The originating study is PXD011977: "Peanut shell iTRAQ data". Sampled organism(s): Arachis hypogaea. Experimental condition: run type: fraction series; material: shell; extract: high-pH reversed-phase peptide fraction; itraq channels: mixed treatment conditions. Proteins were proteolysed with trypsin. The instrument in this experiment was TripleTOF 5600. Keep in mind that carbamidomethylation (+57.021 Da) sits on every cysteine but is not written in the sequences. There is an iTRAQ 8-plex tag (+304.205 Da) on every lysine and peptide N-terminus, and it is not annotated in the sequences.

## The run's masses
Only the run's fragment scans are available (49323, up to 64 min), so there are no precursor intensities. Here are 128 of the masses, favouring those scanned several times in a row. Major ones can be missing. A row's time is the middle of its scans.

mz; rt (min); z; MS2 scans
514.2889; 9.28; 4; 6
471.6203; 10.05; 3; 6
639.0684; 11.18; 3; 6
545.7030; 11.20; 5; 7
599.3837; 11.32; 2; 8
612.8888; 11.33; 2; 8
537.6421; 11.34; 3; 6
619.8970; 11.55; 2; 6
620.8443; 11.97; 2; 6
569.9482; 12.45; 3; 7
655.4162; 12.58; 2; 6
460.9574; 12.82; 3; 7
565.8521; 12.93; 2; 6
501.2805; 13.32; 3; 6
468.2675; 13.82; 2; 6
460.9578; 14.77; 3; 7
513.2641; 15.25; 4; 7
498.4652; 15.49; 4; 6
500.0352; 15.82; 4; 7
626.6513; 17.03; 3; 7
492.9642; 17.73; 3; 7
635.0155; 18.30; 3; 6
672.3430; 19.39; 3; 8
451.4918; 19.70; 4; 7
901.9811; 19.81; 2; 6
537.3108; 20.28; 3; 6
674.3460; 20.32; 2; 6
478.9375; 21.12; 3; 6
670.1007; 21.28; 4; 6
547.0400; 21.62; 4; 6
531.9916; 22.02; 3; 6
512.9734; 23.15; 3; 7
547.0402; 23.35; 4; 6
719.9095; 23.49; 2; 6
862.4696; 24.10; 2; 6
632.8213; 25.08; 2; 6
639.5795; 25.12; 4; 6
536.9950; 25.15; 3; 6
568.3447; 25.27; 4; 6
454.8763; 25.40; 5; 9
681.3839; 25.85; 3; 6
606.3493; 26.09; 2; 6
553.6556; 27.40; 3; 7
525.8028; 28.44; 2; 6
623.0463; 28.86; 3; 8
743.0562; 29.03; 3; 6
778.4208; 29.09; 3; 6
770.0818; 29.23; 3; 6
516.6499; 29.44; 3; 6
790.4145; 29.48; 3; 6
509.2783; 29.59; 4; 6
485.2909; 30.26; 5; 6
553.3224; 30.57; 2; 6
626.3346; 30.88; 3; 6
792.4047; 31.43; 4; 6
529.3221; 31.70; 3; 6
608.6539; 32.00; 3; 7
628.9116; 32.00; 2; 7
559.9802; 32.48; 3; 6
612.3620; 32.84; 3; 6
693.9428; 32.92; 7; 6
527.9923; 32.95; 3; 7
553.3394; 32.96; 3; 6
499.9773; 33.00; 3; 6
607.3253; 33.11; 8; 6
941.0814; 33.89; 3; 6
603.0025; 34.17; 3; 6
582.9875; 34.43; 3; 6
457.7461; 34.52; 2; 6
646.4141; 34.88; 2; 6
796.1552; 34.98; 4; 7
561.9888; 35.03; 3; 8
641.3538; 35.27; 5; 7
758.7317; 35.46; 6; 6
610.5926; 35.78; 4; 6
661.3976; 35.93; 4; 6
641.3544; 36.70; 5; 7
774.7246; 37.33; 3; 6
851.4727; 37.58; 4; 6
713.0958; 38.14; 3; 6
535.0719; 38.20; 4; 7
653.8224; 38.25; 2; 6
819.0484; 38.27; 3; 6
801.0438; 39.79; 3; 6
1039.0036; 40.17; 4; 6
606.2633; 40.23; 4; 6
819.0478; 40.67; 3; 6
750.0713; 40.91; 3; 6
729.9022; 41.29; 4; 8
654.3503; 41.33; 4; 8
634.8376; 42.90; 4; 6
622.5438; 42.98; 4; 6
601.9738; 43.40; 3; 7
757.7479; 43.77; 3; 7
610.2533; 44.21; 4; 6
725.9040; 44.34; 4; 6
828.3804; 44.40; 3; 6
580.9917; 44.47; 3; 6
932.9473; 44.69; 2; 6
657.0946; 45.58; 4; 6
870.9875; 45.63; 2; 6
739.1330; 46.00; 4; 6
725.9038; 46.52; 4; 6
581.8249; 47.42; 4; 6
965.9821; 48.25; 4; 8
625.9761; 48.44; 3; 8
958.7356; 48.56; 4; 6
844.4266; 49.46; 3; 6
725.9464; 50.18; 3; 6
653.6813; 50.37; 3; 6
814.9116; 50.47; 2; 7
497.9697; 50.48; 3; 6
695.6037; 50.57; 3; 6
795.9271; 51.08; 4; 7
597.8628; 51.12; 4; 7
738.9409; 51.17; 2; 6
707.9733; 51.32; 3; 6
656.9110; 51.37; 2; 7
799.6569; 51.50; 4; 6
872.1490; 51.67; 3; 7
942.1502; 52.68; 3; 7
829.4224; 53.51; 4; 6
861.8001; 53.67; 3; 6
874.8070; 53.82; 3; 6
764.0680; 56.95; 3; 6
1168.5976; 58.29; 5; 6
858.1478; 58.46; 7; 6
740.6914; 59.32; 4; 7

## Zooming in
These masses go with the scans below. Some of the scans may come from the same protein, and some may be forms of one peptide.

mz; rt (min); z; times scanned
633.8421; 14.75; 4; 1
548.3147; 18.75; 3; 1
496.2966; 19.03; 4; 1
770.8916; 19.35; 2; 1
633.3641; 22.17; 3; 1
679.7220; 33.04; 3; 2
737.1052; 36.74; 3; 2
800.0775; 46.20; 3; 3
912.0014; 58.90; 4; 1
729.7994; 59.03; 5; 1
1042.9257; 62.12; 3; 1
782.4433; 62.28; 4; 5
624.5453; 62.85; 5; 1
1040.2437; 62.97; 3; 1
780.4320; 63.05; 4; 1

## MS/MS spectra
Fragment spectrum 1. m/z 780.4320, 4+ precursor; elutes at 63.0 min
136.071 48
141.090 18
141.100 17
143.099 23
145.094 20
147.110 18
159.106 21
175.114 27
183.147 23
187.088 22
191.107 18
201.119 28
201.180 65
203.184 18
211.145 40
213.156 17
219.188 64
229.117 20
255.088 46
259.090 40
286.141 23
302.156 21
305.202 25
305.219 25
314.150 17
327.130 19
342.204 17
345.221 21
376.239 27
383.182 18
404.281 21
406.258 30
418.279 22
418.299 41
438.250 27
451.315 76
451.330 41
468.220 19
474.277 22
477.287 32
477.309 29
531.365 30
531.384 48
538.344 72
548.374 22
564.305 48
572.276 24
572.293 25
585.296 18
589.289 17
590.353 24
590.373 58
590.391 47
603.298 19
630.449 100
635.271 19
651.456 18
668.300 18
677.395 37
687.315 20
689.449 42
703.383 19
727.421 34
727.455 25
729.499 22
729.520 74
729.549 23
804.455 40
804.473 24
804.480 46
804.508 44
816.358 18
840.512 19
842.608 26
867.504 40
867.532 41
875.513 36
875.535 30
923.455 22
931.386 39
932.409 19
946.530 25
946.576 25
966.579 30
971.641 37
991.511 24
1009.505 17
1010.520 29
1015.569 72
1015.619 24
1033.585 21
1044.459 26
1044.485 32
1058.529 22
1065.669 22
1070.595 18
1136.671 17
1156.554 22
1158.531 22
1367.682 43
Interpreted peaks: y1 +K = 451.315 | y2 +S = 538.344 | y5 +SEL = 867.504 | y6 +V = 966.579 | y8 +AV = 1136.671 | b1 +T = 406.258 | b2 +A = 477.287 | b3 +L = 590.373 | b4 +V = 689.449 | b5 +D = 804.480 | b6 +A = 875.513 | b7 +A = 946.530 | b8 +S = 1033.585 | b8-H2O = 1015.569
What it could be:
1. TALVDAASVSSLMTTTEAVVSELSK: high, 90%
From: a variant or close relative of Chaperonin CPN60-2 (Ahy_B09g098393, A0A444XRR8)

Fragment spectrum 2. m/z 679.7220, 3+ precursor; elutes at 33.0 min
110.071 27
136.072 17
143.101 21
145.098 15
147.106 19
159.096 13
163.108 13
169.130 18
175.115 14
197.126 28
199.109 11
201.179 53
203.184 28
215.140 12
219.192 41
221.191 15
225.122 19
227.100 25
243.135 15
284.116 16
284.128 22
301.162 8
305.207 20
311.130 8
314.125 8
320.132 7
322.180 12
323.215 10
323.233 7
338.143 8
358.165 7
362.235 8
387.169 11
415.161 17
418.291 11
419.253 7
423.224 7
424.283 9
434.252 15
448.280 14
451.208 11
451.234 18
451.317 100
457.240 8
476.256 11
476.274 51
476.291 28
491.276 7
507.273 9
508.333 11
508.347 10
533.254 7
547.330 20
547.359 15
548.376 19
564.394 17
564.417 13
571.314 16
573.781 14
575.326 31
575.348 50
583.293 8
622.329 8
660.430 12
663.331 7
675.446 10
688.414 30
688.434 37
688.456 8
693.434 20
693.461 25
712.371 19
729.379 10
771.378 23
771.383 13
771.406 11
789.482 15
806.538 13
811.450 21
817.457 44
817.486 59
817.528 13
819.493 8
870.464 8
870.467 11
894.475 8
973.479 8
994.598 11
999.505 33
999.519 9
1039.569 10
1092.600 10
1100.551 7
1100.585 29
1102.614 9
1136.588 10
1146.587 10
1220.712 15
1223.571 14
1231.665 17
Interpreted peaks: y1 +K = 451.317 | y2 +I = 564.394 | y3 +E = 693.434 | y4 +I = 806.538 | y6 +GM = 994.598 | b1 +G = 362.235 | b2 +N = 476.274 | b3 +V = 575.348 | b4 +L = 688.434 | b5 +E = 817.486 | b8 +PEG = 1100.585 | y3-H2O = 675.446 | a2 = 448.280 | a3 = 547.359 | a5 = 789.482 | internal-PEG = 284.128
What it could be:
1. GNVLEPEGMIEIK: very high, 99%
From: Uncharacterized protein (Ahy_A07g033568, A0A445C9V3)

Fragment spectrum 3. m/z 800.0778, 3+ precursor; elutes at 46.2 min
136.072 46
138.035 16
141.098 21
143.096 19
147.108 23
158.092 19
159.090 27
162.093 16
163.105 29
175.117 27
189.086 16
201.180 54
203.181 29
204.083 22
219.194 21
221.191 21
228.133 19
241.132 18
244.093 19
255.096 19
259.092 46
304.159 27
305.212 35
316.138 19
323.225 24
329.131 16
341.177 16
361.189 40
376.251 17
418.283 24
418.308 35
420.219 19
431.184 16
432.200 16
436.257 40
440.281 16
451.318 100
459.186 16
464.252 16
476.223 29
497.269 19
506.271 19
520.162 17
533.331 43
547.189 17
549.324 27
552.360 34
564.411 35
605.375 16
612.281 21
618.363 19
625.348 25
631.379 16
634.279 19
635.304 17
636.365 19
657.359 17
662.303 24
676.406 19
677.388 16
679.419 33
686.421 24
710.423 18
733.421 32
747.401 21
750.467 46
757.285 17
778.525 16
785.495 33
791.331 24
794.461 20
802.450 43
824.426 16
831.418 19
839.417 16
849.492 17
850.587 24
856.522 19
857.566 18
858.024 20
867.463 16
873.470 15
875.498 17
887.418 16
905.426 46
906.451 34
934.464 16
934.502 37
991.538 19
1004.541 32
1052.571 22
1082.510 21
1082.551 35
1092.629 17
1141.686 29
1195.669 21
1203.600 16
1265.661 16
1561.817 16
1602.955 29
Interpreted peaks: y1 +R = 175.117 | y2 +E = 304.159 | y3 +G = 361.189 | y6 +SAN(deam) = 634.279 | y9 +GTI = 905.426 | y12 +AQV = 1203.600 | y16 2+ = 831.418 | b1 +M = 436.257 | b3 +IS = 636.365 | b7 = 1082.551 | y1-NH3 = 158.092 | y4-NH3 = 459.186 | y9-H2O = 887.418 | b3-H2O = 618.363 | cleaved tag = 305.212
What it could be:
1. MISTSEEIAQVGTISAN(deam)GER: moderate, 80%
From: Chaperonin CPN60-2 (Ahy_B09g098393, A0A444XRR8), if the peptide is right

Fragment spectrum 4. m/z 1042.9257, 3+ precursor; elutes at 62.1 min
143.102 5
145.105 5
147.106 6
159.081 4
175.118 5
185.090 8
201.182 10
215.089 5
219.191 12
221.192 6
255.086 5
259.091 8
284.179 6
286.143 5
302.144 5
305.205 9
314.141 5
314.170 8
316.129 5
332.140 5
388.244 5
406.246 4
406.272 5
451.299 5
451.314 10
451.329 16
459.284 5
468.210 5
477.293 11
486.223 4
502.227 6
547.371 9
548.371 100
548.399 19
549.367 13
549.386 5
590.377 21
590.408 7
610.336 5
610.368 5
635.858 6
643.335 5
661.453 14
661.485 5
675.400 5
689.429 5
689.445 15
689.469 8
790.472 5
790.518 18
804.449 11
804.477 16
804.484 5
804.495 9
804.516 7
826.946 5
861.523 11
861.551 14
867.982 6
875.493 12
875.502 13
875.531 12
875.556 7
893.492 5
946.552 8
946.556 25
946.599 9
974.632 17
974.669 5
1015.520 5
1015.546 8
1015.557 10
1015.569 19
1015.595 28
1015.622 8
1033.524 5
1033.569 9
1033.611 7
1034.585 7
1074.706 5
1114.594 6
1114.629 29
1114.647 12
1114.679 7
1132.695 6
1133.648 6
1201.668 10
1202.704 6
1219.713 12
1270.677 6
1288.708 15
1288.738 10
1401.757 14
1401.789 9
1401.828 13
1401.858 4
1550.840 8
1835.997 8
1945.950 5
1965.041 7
Interpreted peaks: y1 +K = 451.314 | y2 +P = 548.371 | y3 +L = 661.453 | y5 +AE = 861.523 | y6 +I = 974.632 | b2 +TA = 477.293 | b3 +L = 590.377 | b4 +V = 689.445 | b5 +D = 804.477 | b6 +A = 875.502 | b7 +A = 946.552 | b8 +S = 1033.569 | b13 = 1550.840 | b2-H2O = 459.284 | b8-H2O = 1015.569 | b9-H2O = 1114.647 | b10-H2O = 1201.668 | b11-H2O = 1288.708 | b12-H2O = 1401.789 | b16-H2O = 1835.997 | b17-H2O = 1965.041 | internal-IAE = 314.170
What it could be:
1. TALVDAASVSSLMTTTEAVIAELPK: very high, 99%
From: Chaperonin CPN60-2 (Ahy_B09g098393, A0A444XRR8)

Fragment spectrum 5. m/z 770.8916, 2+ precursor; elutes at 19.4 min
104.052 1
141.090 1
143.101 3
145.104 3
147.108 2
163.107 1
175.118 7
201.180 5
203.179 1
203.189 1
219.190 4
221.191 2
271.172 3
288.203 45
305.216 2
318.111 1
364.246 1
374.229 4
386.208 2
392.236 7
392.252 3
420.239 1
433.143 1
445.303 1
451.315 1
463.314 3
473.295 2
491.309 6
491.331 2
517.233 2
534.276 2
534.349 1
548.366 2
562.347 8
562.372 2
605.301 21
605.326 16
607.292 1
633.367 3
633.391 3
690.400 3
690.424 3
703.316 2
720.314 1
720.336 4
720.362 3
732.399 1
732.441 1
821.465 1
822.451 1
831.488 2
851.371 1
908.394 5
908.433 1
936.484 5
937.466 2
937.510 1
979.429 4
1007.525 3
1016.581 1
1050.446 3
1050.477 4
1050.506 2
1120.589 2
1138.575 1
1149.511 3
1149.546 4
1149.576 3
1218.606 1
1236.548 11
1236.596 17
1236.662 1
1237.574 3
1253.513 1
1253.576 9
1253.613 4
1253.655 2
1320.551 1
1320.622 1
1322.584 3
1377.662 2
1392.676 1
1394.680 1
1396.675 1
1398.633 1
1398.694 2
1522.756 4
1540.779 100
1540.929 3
Interpreted peaks: y1 +R = 175.118 | y2 +L = 288.203 | y4 +MD = 534.276 | y5 +A = 605.301 | y6 +N(deam) = 720.336 | y7 +M = 851.371 | y8 +G = 908.394 | y9 +A = 979.429 | y10 +A = 1050.477 | y11 +V = 1149.546 | b1 +S = 392.252 | b2 +V = 491.309 | b3 +A = 562.347 | b4 +A = 633.391 | b5 +G = 690.400 | b6 +M = 821.465 | b7 +N(deam) = 936.484 | b8 +A = 1007.525 | b9 +M = 1138.575 | b10 +D = 1253.576 | y2-NH3 = 271.172 | y3-NH3 = 386.208 | y6-NH3 = 703.316 | y10-NH3 2+ = 517.233 | b2-H2O = 473.295 | b10-NH3 = 1236.548 | a1 = 364.246 | a2 = 463.314 | a3 = 534.349 | p = 1540.779 | internal-MN(deam)A = 318.111 | internal-N(deam)AMD = 433.143 | imm(M) = 104.052
What it could be:
1. SVAAGMN(deam)AMDLR: very high, 99%
From: Chaperonin CPN60-2 (Ahy_B09g098393, A0A444XRR8)

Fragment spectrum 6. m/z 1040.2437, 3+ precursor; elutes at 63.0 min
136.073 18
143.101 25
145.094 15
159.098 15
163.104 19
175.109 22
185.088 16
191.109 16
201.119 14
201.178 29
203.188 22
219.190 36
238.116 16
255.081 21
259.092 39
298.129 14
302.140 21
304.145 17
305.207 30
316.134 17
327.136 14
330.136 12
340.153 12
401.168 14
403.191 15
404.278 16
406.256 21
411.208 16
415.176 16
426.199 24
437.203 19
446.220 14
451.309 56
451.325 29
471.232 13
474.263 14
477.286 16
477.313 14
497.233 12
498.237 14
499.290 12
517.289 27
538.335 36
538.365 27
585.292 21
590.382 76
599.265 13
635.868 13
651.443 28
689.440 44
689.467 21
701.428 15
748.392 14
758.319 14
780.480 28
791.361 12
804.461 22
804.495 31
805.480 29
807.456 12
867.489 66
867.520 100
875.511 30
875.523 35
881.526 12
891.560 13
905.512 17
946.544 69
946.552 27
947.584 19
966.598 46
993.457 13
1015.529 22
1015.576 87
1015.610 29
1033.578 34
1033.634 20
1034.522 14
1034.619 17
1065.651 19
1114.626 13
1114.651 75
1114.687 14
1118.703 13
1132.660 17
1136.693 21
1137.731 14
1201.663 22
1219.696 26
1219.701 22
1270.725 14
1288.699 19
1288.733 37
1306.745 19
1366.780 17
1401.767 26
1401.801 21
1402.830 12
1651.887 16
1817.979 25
The same neutral mass as scan 1, in a different charge state and at about the same time. Recurring here: that scan's b3, b4, b6, b7, b8, y1, y5 and y8.
Interpreted peaks: y1 +K = 451.325 | y3 +LS = 651.443 | y4 +E = 780.480 | y5 +S = 867.520 | y7 +VV = 1065.651 | y8 +A = 1136.693 | y10 +TE = 1366.780 | b1 +T = 406.256 | b3 +AL = 590.382 | b4 +V = 689.440 | b6 +DA = 875.511 | b7 +A = 946.552 | b8 +S = 1033.578 | b9 +V = 1132.660 | b10 +S = 1219.696 | b14 = 1651.887 | b8-H2O = 1015.576 | b9-H2O = 1114.651 | b10-H2O = 1201.663 | b11-H2O = 1288.699 | b12-H2O = 1401.801
What it could be:
1. TALVDAASVSSLMTTTEAVVSELSK: very high, 99%
From: a variant or close relative of Chaperonin CPN60-2 (Ahy_B09g098393, A0A444XRR8)

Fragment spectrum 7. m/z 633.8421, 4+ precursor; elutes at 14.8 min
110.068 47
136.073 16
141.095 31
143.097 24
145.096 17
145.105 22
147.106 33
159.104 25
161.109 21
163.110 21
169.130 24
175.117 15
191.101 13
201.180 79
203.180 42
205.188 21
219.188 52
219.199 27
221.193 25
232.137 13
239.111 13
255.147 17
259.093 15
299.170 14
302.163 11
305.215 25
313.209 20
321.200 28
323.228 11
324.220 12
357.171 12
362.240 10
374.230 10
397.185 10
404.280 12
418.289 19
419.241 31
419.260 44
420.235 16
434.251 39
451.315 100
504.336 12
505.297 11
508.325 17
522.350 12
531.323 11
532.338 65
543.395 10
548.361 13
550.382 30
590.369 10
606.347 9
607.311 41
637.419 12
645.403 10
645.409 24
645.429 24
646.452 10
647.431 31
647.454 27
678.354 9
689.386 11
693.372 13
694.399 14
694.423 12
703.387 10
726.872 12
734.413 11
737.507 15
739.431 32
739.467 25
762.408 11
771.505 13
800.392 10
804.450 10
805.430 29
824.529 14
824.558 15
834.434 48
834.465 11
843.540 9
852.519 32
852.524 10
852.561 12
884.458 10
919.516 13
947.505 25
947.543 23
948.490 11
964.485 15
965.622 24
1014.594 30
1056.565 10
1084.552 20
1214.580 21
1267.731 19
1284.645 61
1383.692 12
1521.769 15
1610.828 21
Interpreted peaks: y1 +K = 451.315 | y2 +V = 550.382 | y3 +P = 647.431 | y3 2+ = 324.220 | b1 +E = 434.251 | b2 +A = 505.297 | b3 +T = 606.347 | b5 +NN = 834.434 | b6 +L = 947.505 | b7 +H = 1084.552 | b8 2+ +E = 607.311 | b9 +A = 1284.645 | b10 +V = 1383.692 | b11-H2O 2+ = 726.872 | b13-H2O = 1610.828 | a7 = 1056.565 | imm(H) = 110.068
What it could be:
1. EATNNLHEAVSSAAGEPVK: very high, 99%
From: Uncharacterized protein (Ahy_A07g033568, A0A445C9V3)

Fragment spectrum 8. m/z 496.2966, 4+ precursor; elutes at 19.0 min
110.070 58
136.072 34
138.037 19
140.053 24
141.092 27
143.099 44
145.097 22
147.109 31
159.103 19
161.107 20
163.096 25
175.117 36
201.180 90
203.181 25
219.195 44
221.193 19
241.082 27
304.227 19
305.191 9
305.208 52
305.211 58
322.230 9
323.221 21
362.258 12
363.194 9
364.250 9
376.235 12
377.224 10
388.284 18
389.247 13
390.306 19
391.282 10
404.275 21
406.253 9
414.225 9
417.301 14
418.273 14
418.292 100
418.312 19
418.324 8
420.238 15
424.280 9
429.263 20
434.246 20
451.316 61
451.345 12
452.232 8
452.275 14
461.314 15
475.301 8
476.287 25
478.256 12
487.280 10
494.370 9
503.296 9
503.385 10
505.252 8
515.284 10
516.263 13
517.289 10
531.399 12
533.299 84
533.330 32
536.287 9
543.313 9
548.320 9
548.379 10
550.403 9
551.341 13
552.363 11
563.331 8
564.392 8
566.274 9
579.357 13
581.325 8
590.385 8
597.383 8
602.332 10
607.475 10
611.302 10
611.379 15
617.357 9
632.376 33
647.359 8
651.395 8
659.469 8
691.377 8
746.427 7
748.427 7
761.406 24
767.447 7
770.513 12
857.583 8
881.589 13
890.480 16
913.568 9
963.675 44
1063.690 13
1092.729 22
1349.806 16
Interpreted peaks: y1 +R = 175.117 | y3 +TI = 389.247 | y5 +GS = 533.299 | y6 +V = 632.376 | y7 +E = 761.406 | b1 +I = 418.292 | b3 +LK = 963.675 | b4 +E = 1092.729 | b5 2+ +E = 611.379 | y5-H2O = 515.284 | a2 = 503.385 | cleaved tag = 305.211
What it could be:
1. ILKEEEVGSTIR: very high, 99%
From: Uncharacterized protein (Ahy_A07g033568, A0A445C9V3)

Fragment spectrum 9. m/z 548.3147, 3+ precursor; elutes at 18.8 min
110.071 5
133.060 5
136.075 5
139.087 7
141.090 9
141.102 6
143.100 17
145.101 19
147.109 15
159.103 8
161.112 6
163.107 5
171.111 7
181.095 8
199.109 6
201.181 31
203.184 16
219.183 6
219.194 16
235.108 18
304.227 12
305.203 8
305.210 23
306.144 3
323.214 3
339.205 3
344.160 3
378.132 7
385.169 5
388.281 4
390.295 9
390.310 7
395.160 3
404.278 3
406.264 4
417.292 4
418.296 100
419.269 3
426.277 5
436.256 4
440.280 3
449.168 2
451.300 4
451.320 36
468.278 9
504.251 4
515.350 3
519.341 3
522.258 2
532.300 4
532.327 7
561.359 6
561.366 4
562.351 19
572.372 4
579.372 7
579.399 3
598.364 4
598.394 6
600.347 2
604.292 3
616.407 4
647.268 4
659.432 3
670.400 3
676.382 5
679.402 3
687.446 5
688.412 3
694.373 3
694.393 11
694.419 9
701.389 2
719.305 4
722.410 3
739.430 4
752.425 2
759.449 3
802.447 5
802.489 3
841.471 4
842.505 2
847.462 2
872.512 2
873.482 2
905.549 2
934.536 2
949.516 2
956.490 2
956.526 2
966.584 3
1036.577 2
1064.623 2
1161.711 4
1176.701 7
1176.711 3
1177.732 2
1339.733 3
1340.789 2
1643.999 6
Interpreted peaks: y1 +K = 451.320 | y2 +Q = 579.372 | y3 +D = 694.393 | y4 +F = 841.471 | y5 +N(deam) = 956.490 | b1 +L = 418.296 | b2 +P = 515.350 | b3 +T = 616.407 | b4 +A = 687.446 | b5 +N(deam) = 802.447 | b6 +F = 949.516 | y2-H2O = 561.366 | y2-NH3 = 562.351 | y3-H2O = 676.382 | b3-H2O = 598.394 | a1 = 390.295 | internal-PTAN(deam) = 385.169 | internal-AN(deam)FD = 449.168 | internal-PTAN(deam)FD = 647.268 | cleaved tag = 305.210
What it could be:
1. LPTAN(deam)FDQK: high, 85%
From: Chaperonin CPN60-2 (Ahy_B09g098393, A0A444XRR8)

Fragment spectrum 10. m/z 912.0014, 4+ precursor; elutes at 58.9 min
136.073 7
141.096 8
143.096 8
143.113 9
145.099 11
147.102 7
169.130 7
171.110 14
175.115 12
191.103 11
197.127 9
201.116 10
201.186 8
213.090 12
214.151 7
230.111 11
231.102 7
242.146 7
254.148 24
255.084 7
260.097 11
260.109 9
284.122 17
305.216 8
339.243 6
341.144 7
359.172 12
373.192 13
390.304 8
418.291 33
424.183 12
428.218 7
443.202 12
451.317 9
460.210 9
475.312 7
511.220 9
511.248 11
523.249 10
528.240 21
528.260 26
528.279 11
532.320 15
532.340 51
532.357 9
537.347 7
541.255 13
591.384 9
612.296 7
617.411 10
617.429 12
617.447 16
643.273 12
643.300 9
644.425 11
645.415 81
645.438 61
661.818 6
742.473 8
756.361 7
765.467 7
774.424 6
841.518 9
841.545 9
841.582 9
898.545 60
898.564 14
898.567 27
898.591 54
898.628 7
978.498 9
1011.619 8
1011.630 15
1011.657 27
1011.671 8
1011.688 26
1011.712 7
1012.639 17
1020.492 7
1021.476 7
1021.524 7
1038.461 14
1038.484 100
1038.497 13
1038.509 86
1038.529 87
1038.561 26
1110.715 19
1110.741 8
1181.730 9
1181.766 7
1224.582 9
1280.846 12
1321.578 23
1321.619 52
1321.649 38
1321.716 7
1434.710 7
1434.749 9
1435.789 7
Interpreted peaks: y1 +R = 175.115 | y4 +SHE = 528.260 | y5 +D = 643.273 | y6 +L = 756.361 | y9 +PGQ = 1038.497 | y11 +AD = 1224.582 | y12 +P = 1321.619 | y13 +I = 1434.710 | y29 3+ = 1038.561 | b1 +L = 418.291 | b2 +G = 475.312 | b3 +G = 532.340 | b4 +I = 645.415 | b5 +P = 742.473 | b6 +V = 841.545 | b7 +G = 898.567 | b8 +I = 1011.657 | b9 +V = 1110.715 | b10 +A = 1181.766 | b11 +V = 1280.846 | y4-NH3 = 511.220 | y9-H2O = 1020.492 | y9-NH3 = 1021.476 | y9-NH3 2+ = 511.248 | a1 = 390.304 | a4 = 617.429 | internal-PAD = 284.122 | internal-ADPG = 341.144 | internal-MQI = 373.192
What it could be:
1. LGGIPVGIVAVETQTVMQIIPADPGQLDSHER: very high, 99%
From: Uncharacterized protein (Ahy_A07g033568, A0A445C9V3)

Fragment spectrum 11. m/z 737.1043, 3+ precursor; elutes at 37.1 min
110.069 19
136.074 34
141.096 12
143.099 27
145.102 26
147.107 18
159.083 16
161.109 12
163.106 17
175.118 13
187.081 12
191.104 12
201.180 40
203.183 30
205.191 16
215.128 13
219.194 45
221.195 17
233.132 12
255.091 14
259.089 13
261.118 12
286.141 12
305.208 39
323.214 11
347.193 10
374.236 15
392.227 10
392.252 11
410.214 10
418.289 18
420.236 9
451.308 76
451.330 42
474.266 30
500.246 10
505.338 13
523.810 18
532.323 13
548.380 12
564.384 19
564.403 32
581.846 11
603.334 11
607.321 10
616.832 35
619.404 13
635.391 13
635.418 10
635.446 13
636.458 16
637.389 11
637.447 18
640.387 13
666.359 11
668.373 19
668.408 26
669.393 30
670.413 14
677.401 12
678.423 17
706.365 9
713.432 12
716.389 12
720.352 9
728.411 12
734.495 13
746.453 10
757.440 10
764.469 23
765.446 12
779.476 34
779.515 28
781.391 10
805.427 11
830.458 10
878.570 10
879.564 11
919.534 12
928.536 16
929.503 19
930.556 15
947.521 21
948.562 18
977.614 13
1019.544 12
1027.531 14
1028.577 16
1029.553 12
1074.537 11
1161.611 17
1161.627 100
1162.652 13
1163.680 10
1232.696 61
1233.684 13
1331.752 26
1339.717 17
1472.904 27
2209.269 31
Interpreted peaks: y2 +LK = 564.403 | y5 +VTN = 878.570 | y6 +V = 977.614 | y8 +DA = 1163.680 | b6 2+ = 474.266 | b7 2+ +V = 523.810 | b8 +D = 1161.627 | b9 +A = 1232.696 | b9 2+ = 616.832 | b10 +V = 1331.752 | b12-H2O 2+ = 757.440
What it could be:
1. RGINMAVDAVVTNLK: high, 90%
From: Chaperonin CPN60-2 (Ahy_B09g098393, A0A444XRR8)

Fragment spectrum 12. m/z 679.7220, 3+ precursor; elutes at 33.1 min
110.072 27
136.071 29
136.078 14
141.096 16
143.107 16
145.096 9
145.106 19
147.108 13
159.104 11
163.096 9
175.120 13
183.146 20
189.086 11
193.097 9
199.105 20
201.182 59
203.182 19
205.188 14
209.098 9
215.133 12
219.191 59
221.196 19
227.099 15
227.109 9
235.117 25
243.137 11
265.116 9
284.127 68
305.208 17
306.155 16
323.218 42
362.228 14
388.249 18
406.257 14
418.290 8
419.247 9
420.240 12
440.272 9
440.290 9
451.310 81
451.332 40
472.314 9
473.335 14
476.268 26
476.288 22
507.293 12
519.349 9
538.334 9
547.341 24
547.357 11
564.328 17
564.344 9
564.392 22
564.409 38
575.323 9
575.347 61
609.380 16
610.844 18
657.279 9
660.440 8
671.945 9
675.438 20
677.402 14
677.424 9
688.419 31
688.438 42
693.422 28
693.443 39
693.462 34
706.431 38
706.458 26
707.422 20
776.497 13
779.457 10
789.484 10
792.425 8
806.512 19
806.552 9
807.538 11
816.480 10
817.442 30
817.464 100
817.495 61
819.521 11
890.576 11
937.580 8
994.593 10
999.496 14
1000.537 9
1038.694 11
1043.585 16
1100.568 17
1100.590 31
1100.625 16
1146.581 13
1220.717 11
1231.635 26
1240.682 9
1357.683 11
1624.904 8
The same precursor as scan 2 and at about the same time. Shared peaks include that scan's b1, b2, b3, b4, b8, y1, y3 and y6.
Interpreted peaks: y1 +K = 451.310 | y2 +I = 564.409 | y3 +E = 693.443 | y5 +MI = 937.580 | y6 +G = 994.593 | y8 2+ +PE = 610.844 | b1 +G = 362.228 | b2 +N = 476.268 | b3 +V = 575.347 | b4 +L = 688.438 | b5 +E = 817.464 | b7 +PE = 1043.585 | b8 +G = 1100.590 | b9 +M = 1231.635 | y3-H2O = 675.438 | a3 = 547.357 | a4 = 660.440 | internal-PEG = 284.127
What it could be:
1. GNVLEPEGMIEIK: very high, 99%
From: Uncharacterized protein (Ahy_A07g033568, A0A445C9V3)

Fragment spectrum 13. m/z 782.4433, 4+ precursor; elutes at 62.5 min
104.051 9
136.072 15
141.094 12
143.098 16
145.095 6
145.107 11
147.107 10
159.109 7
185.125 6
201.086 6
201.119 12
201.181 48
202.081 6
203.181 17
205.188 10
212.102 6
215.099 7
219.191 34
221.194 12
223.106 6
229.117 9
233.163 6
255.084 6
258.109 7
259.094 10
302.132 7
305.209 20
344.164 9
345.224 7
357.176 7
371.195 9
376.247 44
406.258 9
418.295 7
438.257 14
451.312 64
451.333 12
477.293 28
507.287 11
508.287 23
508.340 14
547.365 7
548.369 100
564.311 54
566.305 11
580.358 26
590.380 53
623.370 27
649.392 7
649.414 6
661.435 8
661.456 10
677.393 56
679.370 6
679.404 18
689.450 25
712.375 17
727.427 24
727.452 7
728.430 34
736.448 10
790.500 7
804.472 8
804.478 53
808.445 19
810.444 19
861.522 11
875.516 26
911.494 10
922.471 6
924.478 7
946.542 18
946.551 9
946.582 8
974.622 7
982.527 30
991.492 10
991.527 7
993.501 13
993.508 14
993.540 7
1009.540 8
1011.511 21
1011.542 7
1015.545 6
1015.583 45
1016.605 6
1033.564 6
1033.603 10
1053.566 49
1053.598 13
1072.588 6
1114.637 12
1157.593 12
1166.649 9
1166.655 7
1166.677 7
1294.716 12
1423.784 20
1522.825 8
Same neutral mass as scan 4, in a different charge state and at about the same time. The peaks in common include that scan's b6, b7, b8, y1, y2, y3, y5 and y6.
Interpreted peaks: y1 +K = 451.312 | y2 +P = 548.369 | y3 +L = 661.456 | y4 +E = 790.500 | y5 +A = 861.522 | y6 +I = 974.622 | b1 +T = 406.258 | b2 +A = 477.293 | b3 +L = 590.380 | b4 +V = 689.450 | b5 +D = 804.478 | b6 +A = 875.516 | b7 +A = 946.551 | b8 +S = 1033.564 | y10-NH3 2+ = 679.404 | b8-H2O = 1015.583 | b9-H2O = 1114.637 | internal-DAA = 258.109 | internal-TEA = 302.132 | internal-VDAA = 357.176 | imm(M) = 104.051 | cleaved tag = 305.209
What it could be:
1. TALVDAASVSSLMTTTEAVIAELPK: very high, 99%
From: Chaperonin CPN60-2 (Ahy_B09g098393, A0A444XRR8)

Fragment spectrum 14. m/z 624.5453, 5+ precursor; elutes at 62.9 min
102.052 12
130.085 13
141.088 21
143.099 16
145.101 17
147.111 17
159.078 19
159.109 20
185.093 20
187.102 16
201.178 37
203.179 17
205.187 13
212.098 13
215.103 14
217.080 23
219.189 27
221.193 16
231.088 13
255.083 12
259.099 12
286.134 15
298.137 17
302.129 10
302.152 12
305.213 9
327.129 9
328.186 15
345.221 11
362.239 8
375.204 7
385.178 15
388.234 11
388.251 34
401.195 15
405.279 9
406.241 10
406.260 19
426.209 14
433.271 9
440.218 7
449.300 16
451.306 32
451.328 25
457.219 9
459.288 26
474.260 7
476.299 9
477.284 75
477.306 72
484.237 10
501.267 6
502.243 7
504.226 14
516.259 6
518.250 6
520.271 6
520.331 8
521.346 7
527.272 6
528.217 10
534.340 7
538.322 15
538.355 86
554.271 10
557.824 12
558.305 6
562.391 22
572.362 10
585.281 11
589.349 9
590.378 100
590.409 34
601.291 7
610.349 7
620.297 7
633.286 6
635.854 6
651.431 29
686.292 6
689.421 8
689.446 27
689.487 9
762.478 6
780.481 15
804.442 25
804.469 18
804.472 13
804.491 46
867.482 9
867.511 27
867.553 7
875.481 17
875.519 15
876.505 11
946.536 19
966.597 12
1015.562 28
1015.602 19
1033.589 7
The same neutral mass as scan 1, at another charge and at about the same time. The peaks in common include scan 1's b3, b4, b5, b6, b7, b8, y2 and y5.
Interpreted peaks: y2 +SK = 538.355 | y3 +L = 651.431 | y4 +E = 780.481 | y5 +S = 867.511 | b1 +T = 406.260 | b2 +A = 477.306 | b3 +L = 590.378 | b4 +V = 689.446 | b5 +D = 804.472 | b6 +A = 875.519 | b7 +A = 946.536 | b8 +S = 1033.589 | y2-H2O = 520.331 | y4-H2O = 762.478 | b2-H2O = 459.288 | b3-H2O = 572.362 | b8-H2O = 1015.562 | a2 = 449.300 | a3 = 562.391 | internal-LVD = 328.186 | cleaved tag = 305.213
What it could be:
1. TALVDAASVSSLMTTTEAVVSELSK: very high, 99%
From: a variant or close relative of Chaperonin CPN60-2 (Ahy_B09g098393, A0A444XRR8)

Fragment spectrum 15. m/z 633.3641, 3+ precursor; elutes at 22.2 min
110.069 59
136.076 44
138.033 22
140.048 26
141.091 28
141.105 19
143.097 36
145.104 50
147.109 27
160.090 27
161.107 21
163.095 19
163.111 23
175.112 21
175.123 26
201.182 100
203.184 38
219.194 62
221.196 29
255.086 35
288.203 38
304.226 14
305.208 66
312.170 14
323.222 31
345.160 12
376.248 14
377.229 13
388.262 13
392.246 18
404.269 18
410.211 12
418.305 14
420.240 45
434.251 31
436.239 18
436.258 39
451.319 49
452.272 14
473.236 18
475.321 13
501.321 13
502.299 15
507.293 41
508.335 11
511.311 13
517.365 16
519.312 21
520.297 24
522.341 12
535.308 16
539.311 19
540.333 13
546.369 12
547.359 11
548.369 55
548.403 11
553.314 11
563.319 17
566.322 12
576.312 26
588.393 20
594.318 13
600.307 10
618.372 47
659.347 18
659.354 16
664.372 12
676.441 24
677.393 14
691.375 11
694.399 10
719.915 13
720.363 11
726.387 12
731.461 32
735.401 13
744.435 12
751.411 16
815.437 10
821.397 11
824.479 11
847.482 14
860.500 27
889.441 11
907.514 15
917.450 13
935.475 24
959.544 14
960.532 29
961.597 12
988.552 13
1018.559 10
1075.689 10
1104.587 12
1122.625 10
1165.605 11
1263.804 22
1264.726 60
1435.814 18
Interpreted peaks: y1 +K = 451.319 | y2 +P = 548.369 | y4 +GA = 676.441 | b1 +N(deam) = 420.240 | b2 +V = 519.312 | b3 +V = 618.372 | b4 +I = 731.461 | b5 +E = 860.500 | b6 +Q = 988.552 | a1 = 392.246
What it could be:
1. N(deam)VVIEQSFGAPK: high, 90%
From: Chaperonin CPN60-2 (Ahy_B09g098393, A0A444XRR8)

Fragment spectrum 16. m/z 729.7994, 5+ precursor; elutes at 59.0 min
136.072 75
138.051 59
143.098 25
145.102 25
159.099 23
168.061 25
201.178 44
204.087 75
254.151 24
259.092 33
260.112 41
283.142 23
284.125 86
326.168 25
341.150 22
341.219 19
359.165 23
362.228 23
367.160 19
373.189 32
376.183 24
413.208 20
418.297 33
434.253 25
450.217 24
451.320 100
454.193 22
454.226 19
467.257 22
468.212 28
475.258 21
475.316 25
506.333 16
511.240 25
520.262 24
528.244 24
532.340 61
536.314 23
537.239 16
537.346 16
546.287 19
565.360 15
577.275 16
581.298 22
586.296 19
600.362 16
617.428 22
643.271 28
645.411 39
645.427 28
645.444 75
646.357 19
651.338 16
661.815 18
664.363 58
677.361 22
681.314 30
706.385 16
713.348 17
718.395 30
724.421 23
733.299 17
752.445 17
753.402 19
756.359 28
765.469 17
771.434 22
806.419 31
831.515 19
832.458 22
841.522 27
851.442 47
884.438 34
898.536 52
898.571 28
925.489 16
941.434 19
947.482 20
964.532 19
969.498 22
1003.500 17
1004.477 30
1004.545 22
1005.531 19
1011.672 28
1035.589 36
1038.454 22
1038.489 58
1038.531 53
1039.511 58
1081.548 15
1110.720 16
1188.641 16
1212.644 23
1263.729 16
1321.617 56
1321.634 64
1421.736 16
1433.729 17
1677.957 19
The same neutral mass as scan 10, in a different charge state and at about the same time. Recurring here: that scan's b3, b4, b7, b9, y5, y6, y9 and y12.
Interpreted peaks: y4 = 528.244 | y5 +D = 643.271 | y6 +L = 756.359 | y7 +Q = 884.438 | y8 +G = 941.434 | y9 +P = 1038.489 | y10 2+ +D = 577.275 | y12 +PA = 1321.617 | y29 3+ = 1038.531 | b1 +L = 418.297 | b2 +G = 475.316 | b3 +G = 532.340 | b4 +I = 645.427 | b7 +PVG = 898.571 | b9 +IV = 1110.720 | y9-NH3 2+ = 511.240 | a4 = 617.428
What it could be:
1. LGGIPVGIVAVETQTVMQIIPADPGQLDSHER: high, 90%
From: Uncharacterized protein (Ahy_A07g033568, A0A445C9V3)

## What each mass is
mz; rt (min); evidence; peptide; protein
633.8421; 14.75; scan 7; EATNNLHEAVSSAAGEPVK; Uncharacterized protein (A0A445C9V3)
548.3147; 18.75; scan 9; LPTAN(deam)FDQK; Chaperonin CPN60-2 (A0A444XRR8)
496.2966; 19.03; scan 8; ILKEEEVGSTIR; Uncharacterized protein (A0A445C9V3)
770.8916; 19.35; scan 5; SVAAGMN(deam)AMDLR; Chaperonin CPN60-2 (A0A444XRR8)
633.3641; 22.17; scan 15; N(deam)VVIEQSFGAPK; Chaperonin CPN60-2 (A0A444XRR8)
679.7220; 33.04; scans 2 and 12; GNVLEPEGMIEIK; Uncharacterized protein (A0A445C9V3)
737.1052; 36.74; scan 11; RGINMAVDAVVTNLK; Chaperonin CPN60-2 (A0A444XRR8)
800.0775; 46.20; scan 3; MISTSEEIAQVGTISAN(deam)GER (uncertain); Chaperonin CPN60-2 (A0A444XRR8), if the peptide is right
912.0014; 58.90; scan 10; LGGIPVGIVAVETQTVMQIIPADPGQLDSHER; Uncharacterized protein (A0A445C9V3)
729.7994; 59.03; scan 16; LGGIPVGIVAVETQTVMQIIPADPGQLDSHER; Uncharacterized protein (A0A445C9V3)
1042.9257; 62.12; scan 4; TALVDAASVSSLMTTTEAVIAELPK; Chaperonin CPN60-2 (A0A444XRR8)
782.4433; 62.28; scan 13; TALVDAASVSSLMTTTEAVIAELPK; Chaperonin CPN60-2 (A0A444XRR8)
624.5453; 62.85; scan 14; TALVDAASVSSLMTTTEAVVSELSK; a variant or close relative of Chaperonin CPN60-2 (A0A444XRR8)
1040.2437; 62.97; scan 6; TALVDAASVSSLMTTTEAVVSELSK; a variant or close relative of Chaperonin CPN60-2 (A0A444XRR8)
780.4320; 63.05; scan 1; TALVDAASVSSLMTTTEAVVSELSK; a variant or close relative of Chaperonin CPN60-2 (A0A444XRR8)

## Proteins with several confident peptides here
- Scans 1, 4, 5, 6, 9, 11, 13, 14 and 15: 6 peptides of Chaperonin CPN60-2 (Ahy_B09g098393, A0A444XRR8) or of its close relatives. Scan 3 may belong here too.
- Scans 2, 7, 8, 10, 12 and 16: 4 peptides of Uncharacterized protein (Ahy_A07g033568, A0A445C9V3). These scans cover residues 1159-1177, 1215-1226, 1900-1931 and 2037-2049 of its 2263 residues.